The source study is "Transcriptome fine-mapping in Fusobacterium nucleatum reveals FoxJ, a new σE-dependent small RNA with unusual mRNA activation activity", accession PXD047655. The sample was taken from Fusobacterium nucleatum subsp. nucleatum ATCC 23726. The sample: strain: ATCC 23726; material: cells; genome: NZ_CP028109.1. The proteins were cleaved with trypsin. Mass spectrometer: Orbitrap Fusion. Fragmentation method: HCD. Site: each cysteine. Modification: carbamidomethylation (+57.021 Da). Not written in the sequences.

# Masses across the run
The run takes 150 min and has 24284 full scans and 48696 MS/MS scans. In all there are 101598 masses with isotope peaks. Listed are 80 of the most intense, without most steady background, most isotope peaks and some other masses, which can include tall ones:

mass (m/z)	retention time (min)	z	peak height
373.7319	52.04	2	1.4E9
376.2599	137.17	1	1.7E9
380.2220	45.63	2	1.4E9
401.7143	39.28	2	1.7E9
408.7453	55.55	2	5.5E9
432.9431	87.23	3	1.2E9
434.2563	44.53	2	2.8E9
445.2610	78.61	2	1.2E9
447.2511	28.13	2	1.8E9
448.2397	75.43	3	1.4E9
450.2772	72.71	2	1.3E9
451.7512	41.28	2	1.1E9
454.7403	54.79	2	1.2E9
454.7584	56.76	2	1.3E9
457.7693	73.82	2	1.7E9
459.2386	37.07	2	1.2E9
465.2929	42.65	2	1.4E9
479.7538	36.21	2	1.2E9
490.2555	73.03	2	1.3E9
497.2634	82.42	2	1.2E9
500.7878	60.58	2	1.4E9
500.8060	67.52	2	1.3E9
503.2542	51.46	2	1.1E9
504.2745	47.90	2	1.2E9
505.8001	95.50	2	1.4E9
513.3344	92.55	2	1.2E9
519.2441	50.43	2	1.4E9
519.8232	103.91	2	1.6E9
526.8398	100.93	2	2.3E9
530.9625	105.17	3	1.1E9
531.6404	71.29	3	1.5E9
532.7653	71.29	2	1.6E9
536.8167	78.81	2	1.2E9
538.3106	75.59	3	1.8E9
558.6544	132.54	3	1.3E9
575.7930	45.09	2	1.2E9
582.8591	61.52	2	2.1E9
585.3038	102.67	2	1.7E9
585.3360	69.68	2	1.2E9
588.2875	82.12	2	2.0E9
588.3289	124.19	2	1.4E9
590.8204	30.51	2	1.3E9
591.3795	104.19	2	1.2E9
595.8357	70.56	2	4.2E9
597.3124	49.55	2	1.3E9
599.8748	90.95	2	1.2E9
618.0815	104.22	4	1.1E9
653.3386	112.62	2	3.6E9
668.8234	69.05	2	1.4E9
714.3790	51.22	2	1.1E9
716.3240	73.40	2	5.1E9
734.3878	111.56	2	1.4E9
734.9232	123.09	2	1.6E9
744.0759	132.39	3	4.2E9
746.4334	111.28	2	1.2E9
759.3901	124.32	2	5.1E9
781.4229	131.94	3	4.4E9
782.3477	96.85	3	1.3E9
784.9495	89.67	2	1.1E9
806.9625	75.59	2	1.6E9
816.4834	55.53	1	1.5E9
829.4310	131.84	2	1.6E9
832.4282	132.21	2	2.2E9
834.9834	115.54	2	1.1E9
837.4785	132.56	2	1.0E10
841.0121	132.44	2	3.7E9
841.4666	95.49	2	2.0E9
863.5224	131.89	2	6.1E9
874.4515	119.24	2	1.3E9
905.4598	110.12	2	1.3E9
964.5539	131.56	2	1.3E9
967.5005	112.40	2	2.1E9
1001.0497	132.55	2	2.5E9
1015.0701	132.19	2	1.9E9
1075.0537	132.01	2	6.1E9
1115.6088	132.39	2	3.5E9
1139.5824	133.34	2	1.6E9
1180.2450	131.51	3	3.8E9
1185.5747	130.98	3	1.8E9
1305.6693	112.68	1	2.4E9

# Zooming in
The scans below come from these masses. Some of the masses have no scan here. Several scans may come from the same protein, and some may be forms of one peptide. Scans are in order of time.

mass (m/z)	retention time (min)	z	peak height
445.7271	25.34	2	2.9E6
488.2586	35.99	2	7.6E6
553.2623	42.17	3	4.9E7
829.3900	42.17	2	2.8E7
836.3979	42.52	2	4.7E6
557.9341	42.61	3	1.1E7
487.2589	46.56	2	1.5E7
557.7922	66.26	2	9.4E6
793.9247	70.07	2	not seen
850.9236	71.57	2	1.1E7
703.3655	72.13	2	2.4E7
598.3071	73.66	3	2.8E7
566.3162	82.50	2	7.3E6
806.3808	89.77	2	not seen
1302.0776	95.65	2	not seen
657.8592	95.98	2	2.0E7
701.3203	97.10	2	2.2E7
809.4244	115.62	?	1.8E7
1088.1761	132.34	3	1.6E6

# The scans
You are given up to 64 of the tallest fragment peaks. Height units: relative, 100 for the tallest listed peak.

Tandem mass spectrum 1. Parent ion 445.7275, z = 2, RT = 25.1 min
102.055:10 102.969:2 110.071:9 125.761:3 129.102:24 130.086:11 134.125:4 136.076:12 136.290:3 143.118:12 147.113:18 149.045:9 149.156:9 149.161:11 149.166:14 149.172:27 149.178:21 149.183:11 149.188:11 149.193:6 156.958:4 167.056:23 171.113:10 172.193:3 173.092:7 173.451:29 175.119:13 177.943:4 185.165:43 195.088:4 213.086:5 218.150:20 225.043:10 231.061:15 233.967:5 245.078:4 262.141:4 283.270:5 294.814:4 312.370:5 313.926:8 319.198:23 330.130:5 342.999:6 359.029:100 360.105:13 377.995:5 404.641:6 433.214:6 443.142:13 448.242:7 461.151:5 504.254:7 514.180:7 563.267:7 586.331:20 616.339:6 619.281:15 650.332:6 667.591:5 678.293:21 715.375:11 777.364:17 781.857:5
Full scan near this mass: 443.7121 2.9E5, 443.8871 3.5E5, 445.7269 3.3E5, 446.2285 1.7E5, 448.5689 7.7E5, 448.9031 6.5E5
Peak assignments:
147.11,y1+
218.15,y2+
319.20,y3+
448.24,y4+
563.27,y5+
678.29,y6+
777.36,y7+
129.10,y1-H2O+
130.09,y1-NH3+
185.17,a2+
330.13,internal VDD
360.11,internal DDE
461.15,internal DDET
102.06,Imm-E
Proposed peptides: {"IVDDETAK": "confident"}

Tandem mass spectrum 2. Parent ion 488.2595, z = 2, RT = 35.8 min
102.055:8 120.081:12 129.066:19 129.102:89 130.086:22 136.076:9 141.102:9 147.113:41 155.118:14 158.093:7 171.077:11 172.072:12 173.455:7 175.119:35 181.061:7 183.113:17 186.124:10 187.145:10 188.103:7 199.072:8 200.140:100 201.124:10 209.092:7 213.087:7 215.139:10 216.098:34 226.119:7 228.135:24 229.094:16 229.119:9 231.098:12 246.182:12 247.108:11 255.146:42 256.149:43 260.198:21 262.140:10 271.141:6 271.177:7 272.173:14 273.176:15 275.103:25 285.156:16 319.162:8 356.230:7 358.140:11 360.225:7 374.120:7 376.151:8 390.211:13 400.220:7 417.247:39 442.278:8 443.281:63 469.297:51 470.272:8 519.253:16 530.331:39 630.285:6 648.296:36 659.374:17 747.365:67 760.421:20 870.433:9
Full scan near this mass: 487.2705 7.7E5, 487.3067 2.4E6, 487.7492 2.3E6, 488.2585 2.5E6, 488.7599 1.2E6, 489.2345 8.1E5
Peak assignments:
147.11,y1+
246.18,y2+
360.23,y3+
417.25,y4+
530.33,y5+
659.37,y6+
760.42,y7+
216.10,b2+
129.10,y1-H2O+
130.09,y1-NH3+
400.22,y4-NH3+
199.07,b2-NH3+
188.10,a2+
102.06,Imm-E
Proposed peptides: {"TNTEIGNVK": "confident"}

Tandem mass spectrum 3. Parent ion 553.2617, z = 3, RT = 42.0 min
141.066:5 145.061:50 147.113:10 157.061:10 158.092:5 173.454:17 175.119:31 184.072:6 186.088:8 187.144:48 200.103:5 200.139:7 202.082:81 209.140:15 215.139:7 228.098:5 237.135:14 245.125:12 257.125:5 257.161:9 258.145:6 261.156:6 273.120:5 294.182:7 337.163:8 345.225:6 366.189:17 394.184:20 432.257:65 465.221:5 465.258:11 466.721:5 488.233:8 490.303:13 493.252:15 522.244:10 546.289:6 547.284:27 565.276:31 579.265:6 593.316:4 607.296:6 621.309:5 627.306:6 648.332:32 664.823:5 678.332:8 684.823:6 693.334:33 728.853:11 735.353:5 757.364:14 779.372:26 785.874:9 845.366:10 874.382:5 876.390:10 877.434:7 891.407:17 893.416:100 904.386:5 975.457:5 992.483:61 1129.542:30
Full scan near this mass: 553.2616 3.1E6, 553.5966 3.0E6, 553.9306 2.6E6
Peak assignments:
175.12,y1+
345.23,y3+
432.26,y4+
547.28,y5+
648.33,y6+
779.37,y7+
893.42,y8+
992.48,y9+
1129.54,y10+
565.28,y10++
158.09,y1-NH3+
257.16,y2-NH3+
876.39,y8-NH3+
975.46,y9-NH3+
488.23,y9-NH3++
141.07,b2-H2O+
145.06,internal SG
186.09,internal GQ
209.14,internal HV-CO
237.14,internal HV
258.15,internal SAV
273.12,internal SGAG
Proposed peptides: {"ASGAGGQHVNMTDSAVR": "fairly confident"}

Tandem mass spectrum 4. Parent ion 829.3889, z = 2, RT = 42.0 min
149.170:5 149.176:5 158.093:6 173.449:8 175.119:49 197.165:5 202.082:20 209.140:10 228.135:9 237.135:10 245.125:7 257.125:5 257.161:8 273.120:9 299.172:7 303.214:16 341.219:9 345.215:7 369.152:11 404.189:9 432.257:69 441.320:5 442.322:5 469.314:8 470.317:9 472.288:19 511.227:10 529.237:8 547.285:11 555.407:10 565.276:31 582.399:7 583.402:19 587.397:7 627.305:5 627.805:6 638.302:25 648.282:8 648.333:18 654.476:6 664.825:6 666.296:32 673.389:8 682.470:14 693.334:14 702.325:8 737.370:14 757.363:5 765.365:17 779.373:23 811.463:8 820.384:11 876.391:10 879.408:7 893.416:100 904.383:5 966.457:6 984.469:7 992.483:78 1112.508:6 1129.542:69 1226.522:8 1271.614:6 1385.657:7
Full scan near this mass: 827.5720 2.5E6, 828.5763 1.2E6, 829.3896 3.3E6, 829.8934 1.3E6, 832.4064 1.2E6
The same neutral mass as scan 3, at another charge and at about the same time. Shared peaks include scan 3's y4+, y5+, y6+, y7+, y8+, y9+, y10+ and y10++.
Peak assignments:
175.12,y1+
432.26,y4+
547.29,y5+
648.33,y6+
779.37,y7+
893.42,y8+
992.48,y9+
1129.54,y10+
565.28,y10++
529.24,b7+
666.30,b8+
765.37,b9+
879.41,b10+
1226.52,b13+
158.09,y1-NH3+
257.16,y2-NH3+
876.39,y8-NH3+
1112.51,y10-NH3+
511.23,b7-H2O+
648.28,b8-H2O+
638.30,a8+
737.37,a9+
820.38,prec-H2O++
209.14,internal HV-CO
237.14,internal HV
273.12,internal SGAG
Proposed peptides: {"ASGAGGQHVNMTDSAVR": "leaning", "ASGGAGQHVNMTDSAVR": "doubtful"}
The order of two neighbouring residues is in doubt.

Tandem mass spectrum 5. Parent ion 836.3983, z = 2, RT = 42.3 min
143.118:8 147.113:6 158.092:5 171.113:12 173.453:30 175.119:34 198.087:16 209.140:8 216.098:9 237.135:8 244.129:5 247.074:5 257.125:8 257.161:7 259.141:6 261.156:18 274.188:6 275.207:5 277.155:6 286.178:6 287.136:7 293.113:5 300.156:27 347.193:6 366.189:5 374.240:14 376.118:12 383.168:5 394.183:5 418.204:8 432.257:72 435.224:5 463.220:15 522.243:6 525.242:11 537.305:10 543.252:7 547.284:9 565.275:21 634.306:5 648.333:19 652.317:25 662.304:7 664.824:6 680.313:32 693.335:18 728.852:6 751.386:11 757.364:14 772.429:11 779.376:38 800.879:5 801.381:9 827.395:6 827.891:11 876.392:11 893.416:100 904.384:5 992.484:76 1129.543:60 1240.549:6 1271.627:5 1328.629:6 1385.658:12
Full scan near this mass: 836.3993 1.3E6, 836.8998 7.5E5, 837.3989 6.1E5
Peak assignments: no assignments
Proposed peptides: unassigned

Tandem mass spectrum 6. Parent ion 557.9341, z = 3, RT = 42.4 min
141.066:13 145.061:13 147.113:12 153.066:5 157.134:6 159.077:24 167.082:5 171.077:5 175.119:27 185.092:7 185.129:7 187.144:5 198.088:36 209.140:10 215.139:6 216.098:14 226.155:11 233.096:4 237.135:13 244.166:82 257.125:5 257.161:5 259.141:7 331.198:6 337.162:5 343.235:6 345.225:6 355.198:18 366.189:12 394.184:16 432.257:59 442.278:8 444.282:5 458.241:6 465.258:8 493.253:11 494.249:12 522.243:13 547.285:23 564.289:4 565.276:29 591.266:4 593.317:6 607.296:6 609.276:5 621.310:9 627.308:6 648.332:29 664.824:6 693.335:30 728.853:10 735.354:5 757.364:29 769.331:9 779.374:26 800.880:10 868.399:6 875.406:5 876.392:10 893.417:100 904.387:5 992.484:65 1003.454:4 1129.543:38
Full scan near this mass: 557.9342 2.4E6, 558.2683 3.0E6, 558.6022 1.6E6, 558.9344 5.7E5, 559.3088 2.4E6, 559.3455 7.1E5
Peak assignments: no assignments
Proposed peptides: unidentified

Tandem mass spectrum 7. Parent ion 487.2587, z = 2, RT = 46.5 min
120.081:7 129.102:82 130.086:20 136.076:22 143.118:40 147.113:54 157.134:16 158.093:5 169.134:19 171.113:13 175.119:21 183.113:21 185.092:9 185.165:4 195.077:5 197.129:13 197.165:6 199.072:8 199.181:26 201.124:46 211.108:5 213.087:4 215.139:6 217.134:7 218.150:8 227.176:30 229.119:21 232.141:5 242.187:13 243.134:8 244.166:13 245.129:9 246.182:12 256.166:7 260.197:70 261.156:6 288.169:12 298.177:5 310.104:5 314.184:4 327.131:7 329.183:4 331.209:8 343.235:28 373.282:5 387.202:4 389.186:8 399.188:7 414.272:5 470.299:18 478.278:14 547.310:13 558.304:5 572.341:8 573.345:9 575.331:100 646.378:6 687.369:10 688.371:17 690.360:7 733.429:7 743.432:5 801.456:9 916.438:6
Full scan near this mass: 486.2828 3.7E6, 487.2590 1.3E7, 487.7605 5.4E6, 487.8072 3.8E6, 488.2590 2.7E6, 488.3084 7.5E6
Peak assignments: no assignments
Proposed peptides: unidentified

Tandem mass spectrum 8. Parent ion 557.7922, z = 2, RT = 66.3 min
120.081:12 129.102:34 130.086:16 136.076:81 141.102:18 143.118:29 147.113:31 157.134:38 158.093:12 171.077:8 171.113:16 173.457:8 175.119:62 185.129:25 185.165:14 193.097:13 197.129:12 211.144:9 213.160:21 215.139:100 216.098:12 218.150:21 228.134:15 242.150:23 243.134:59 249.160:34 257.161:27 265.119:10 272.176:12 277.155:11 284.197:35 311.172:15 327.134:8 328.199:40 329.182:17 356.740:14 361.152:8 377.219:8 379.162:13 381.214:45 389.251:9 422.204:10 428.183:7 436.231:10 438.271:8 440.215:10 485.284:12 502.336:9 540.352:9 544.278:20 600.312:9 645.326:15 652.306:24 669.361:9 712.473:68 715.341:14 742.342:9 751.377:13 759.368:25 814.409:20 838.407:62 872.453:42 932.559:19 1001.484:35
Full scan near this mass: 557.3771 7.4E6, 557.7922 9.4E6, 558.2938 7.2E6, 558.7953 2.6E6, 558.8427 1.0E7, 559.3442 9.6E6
Peak assignments:
147.11,y1+
218.15,y2+
381.21,y3+
544.28,y4+
645.33,y5+
759.37,y6+
872.45,y7+
243.13,b2+
129.10,y1-H2O+
130.09,y1-NH3+
742.34,y6-NH3+
215.14,a2+
311.17,internal LNT-H2O
329.18,internal LNT
361.15,internal NTY-H2O
379.16,internal NTY
428.18,internal TYY
136.08,Imm-Y
Proposed peptides: {"IELNTYYAK": "confident"}

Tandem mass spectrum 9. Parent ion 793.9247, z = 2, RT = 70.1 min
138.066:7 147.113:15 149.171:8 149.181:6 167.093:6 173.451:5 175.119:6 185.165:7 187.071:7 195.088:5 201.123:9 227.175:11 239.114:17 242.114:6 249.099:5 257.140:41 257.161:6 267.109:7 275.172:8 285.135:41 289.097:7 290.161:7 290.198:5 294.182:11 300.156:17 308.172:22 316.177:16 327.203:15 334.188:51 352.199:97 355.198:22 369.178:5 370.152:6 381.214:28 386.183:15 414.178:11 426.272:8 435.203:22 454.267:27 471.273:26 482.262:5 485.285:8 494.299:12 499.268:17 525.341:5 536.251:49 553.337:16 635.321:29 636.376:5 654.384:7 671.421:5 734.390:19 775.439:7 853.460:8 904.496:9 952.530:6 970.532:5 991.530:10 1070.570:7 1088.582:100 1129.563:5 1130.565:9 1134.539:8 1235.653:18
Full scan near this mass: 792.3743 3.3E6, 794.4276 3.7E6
Peak assignments:
147.11,y1+
275.17,y2+
435.20,y3+
536.25,y4+
635.32,y5+
734.39,y6+
904.50,y8+
991.53,y9+
1088.58,y10+
1235.65,y11+
352.20,b3+
499.27,b4+
853.46,b8+
952.53,b9+
257.16,y2-H2O+
1070.57,y10-H2O+
334.19,b3-H2O+
471.27,a4+
201.12,internal VT
239.11,internal TH
242.11,internal PSG
257.14,internal HF-CO
285.14,internal HF
289.10,internal CQ
355.20,internal PSGI
386.18,internal THF
454.27,internal PSGIV
553.34,internal PSGIVV
Proposed peptides: {"ITHFPSGIVVTCQK": "confident"}

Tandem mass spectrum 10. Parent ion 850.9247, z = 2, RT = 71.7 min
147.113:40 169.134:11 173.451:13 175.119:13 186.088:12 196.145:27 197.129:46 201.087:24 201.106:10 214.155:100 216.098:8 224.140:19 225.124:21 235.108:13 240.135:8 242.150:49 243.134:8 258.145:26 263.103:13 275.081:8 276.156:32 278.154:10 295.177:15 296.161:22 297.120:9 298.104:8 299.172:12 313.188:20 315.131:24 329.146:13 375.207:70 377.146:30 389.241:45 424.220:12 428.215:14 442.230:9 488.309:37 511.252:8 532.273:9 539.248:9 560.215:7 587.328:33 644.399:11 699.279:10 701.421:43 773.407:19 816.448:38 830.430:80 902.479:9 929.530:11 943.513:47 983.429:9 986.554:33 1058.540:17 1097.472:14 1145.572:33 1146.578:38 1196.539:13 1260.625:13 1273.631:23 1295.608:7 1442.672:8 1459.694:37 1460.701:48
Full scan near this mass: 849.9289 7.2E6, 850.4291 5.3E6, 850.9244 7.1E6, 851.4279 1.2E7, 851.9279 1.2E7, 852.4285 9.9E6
Peak assignments:
175.12,y1+
587.33,y5+
773.41,y6+
830.43,y7+
943.51,y8+
1058.54,y9+
1145.57,y10+
1273.63,y11+
1459.69,y13+
242.15,b2+
299.17,b3+
428.22,b4+
1442.67,y13-NH3+
224.14,b2-H2O+
225.12,b2-NH3+
539.25,b5-NH3+
214.16,a2+
297.12,internal QGE-H2O
315.13,internal QGE
1146.58,y10+ isotope
1460.70,y13+ isotope
Proposed peptides: {"IQGEQSDIGWGNQIR": "confident"}

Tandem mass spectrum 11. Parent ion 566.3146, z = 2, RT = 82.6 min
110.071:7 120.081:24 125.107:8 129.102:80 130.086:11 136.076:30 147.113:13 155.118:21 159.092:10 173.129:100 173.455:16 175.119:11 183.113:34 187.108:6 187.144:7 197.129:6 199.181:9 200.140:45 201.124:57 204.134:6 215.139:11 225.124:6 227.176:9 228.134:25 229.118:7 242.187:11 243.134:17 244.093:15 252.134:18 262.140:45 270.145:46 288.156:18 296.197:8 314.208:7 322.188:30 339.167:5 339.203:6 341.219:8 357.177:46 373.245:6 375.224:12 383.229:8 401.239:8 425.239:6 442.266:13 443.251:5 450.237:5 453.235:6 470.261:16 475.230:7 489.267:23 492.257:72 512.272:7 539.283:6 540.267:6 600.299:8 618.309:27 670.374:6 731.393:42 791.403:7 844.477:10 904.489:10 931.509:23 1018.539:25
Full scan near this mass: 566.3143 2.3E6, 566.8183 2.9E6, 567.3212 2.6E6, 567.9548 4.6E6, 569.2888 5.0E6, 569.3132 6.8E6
Peak assignments:
262.14,y2+
375.22,y3+
489.27,y4+
618.31,y5+
731.39,y6+
844.48,y7+
931.51,y8+
1018.54,y9+
201.12,b2+
288.16,b3+
401.24,b4+
600.30,y5-H2O+
183.11,b2-H2O+
270.15,b3-H2O+
383.23,b4-H2O+
173.13,a2+
373.25,a4+
199.18,internal LL-CO
200.14,internal NL-CO
215.14,internal LE-CO
225.12,internal LE-H2O
227.18,internal LL
228.13,internal NL
242.19,internal LK
243.13,internal LE
244.09,internal EN
296.20,internal SLL-H2O
314.21,internal SLL
339.17,internal LEN-H2O
357.18,internal LEN
443.25,internal SLLE
470.26,internal LLEN
Proposed peptides: {"LSSLLENLKD": "confident"}

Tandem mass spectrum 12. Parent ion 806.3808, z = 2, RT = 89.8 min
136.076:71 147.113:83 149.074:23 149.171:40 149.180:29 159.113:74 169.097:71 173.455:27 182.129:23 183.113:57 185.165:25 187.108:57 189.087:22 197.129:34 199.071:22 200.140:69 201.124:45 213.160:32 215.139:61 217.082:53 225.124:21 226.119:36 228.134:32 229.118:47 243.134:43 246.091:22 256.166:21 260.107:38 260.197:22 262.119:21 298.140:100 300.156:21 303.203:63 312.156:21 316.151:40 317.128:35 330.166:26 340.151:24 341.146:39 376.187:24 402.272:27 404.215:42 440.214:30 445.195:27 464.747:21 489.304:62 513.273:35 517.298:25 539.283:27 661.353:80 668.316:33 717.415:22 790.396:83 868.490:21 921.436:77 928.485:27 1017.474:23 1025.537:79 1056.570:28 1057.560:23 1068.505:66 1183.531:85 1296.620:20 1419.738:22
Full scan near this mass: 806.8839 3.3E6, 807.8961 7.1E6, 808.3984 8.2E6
Peak assignments:
147.11,y1+
303.20,y3+
402.27,y4+
489.30,y5+
661.35,y7+
790.40,y8+
921.44,y9+
1068.51,y10+
1183.53,y11+
1296.62,y12+
187.11,b2+
316.15,b3+
169.10,b2-H2O+
298.14,b3-H2O+
159.11,a2+
256.17,internal VGV
312.16,internal SEL-H2O
330.17,internal SEL
376.19,internal LDF
445.20,internal SELD
Proposed peptides: {"VSELDFMEGDSVGVK": "confident"}

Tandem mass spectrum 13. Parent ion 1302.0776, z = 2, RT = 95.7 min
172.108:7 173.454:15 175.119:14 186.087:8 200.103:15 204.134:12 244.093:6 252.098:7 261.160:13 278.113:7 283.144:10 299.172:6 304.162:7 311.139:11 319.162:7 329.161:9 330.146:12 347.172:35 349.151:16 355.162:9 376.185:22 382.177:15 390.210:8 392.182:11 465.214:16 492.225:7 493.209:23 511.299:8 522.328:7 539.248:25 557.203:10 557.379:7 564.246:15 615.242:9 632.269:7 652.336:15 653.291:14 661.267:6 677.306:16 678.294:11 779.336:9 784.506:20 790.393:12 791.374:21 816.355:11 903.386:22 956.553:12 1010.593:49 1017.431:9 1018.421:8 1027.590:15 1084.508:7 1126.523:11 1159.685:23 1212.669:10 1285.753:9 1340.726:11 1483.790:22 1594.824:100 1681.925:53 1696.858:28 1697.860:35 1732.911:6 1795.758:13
Peak assignments: no assignments
Proposed peptides: unidentified

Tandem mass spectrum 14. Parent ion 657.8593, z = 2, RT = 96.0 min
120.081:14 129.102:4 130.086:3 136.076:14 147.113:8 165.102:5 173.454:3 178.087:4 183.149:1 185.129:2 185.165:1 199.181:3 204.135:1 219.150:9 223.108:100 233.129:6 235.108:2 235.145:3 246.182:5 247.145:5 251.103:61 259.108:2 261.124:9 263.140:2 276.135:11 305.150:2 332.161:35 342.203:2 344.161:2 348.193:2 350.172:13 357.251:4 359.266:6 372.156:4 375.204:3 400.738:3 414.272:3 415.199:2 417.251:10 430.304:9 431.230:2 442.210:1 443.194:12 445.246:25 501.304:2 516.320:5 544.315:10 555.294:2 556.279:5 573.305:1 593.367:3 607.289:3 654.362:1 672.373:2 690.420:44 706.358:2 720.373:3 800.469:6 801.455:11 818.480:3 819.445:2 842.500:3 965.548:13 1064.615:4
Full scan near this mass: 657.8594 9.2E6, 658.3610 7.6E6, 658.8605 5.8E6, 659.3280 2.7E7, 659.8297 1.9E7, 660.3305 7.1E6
Peak assignments:
147.11,y1+
246.18,y2+
359.27,y3+
430.30,y4+
593.37,y5+
690.42,y6+
818.48,y7+
965.55,y8+
1064.62,y9+
251.10,b2+
350.17,b3+
129.10,y1-H2O+
130.09,y1-NH3+
801.46,y7-NH3+
332.16,b3-H2O+
607.29,b5-H2O+
223.11,a2+
185.13,internal AL
219.15,internal VF-CO
233.13,internal PY-CO
235.11,internal YA
235.15,internal YV-CO
247.15,internal VF
261.12,internal PY
263.14,internal YV
276.14,internal FQ
348.19,internal YAL
375.20,internal VFQ
445.25,internal PYAL
544.32,internal PYALV
120.08,Imm-F
136.08,Imm-Y
Proposed peptides: {"SYVFQPYALVK": "confident"}

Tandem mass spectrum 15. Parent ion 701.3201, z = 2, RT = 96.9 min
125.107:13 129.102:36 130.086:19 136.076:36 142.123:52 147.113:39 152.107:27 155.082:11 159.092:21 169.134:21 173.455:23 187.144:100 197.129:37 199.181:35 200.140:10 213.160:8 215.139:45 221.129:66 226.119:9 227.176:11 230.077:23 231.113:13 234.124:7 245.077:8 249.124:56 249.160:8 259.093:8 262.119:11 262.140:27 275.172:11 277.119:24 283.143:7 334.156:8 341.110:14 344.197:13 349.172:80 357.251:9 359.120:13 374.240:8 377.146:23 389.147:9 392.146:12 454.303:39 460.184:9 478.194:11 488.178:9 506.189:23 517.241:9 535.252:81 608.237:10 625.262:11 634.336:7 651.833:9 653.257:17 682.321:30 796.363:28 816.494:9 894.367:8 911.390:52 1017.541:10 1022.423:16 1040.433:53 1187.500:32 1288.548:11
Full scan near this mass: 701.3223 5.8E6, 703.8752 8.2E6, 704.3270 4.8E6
Peak assignments:
147.11,y1+
262.14,y2+
349.17,y3+
535.25,y4+
682.32,y5+
796.36,y6+
911.39,y7+
1040.43,y8+
1187.50,y9+
1288.55,y10+
215.14,b2+
129.10,y1-H2O+
130.09,y1-NH3+
517.24,y4-H2O+
894.37,y7-NH3+
1022.42,y8-H2O+
197.13,b2-H2O+
344.20,b3-H2O+
187.14,a2+
221.13,internal TF-CO
230.08,internal DN
231.11,internal TF-H2O
234.12,internal NF-CO
245.08,internal ED
249.12,internal TF
262.12,internal NF
277.12,internal FE
334.16,internal FW
341.11,internal EDN-H2O
359.12,internal EDN
377.15,internal DNF
389.15,internal WSD
392.15,internal FED
506.19,internal FEDN
159.09,Imm-W
Proposed peptides: {"LTFEDNFWSDK": "confident"}

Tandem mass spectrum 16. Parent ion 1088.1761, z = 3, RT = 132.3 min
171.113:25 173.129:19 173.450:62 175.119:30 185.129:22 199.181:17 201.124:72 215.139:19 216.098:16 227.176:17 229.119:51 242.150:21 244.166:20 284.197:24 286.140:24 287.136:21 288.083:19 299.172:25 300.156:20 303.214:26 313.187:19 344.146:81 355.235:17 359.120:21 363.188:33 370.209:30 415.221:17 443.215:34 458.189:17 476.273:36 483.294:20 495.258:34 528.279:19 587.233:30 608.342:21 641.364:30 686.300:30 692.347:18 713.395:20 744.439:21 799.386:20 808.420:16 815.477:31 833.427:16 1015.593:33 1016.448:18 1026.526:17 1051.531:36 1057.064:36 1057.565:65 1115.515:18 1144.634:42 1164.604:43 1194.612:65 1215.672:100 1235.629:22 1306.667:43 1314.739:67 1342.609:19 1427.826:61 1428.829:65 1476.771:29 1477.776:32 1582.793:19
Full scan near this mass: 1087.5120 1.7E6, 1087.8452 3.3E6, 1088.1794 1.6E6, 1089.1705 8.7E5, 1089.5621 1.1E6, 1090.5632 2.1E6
Peak assignments:
363.19,y3+
476.27,y4+
692.35,y6+
1342.61,y12+
185.13,b2+
415.22,b4+
1016.45,b9+
1115.52,b10+
Proposed peptides: {"LATEIDDEEVLIDFVESGETSFESELSEK with an M+2 precursor": "fairly confident"}

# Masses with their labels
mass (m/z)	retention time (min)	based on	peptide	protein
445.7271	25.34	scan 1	IVDDETAK	Uncharacterized protein (D5RB26)
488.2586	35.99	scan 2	TNTEIGNVK	prfB
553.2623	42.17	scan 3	ASGAGGQHVNMTDSAVR	prfB
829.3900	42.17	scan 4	ASGAGGQHVNMTDSAVR (uncertain)	prfB, if the peptide is right
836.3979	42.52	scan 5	unassigned	-
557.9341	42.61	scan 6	unassigned	-
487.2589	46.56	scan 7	unassigned	-
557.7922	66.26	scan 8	IELNTYYAK	Uncharacterized protein (D5RB26)
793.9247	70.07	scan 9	ITHFPSGIVVTCQK	prfB
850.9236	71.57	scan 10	IQGEQSDIGWGNQIR	prfB
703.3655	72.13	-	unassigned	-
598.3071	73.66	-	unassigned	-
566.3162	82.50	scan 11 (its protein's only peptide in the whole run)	LSSLLENLKD	Phosphocarrier protein HPr (D5RFR9) (rests on one peptide)
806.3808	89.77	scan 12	VSELDFMEGDSVGVK	prfB
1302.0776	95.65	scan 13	unassigned	-
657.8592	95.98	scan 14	SYVFQPYALVK	prfB
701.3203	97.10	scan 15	LTFEDNFWSDK	prfB
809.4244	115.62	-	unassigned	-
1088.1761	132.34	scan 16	LATEIDDEEVLIDFVESGETSFESELSEK with an M+2 precursor	prfB

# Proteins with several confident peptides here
- Scans 1 and 8: 2 peptides of Uncharacterized protein (HMPREF0397_0411, D5RB26). These scans cover residues 32-40 and 55-62 of its 75 residues.
- Scans 2, 3, 9, 10, 12, 14, 15 and 16: 8 peptides of Peptide chain release factor 2 (prfB, A0ABN5J3X0). These scans cover residues 23-33, 56-84, 145-159, 228-258, 292-317 and 321-329 of its 350 residues. Scan 4 may belong here too.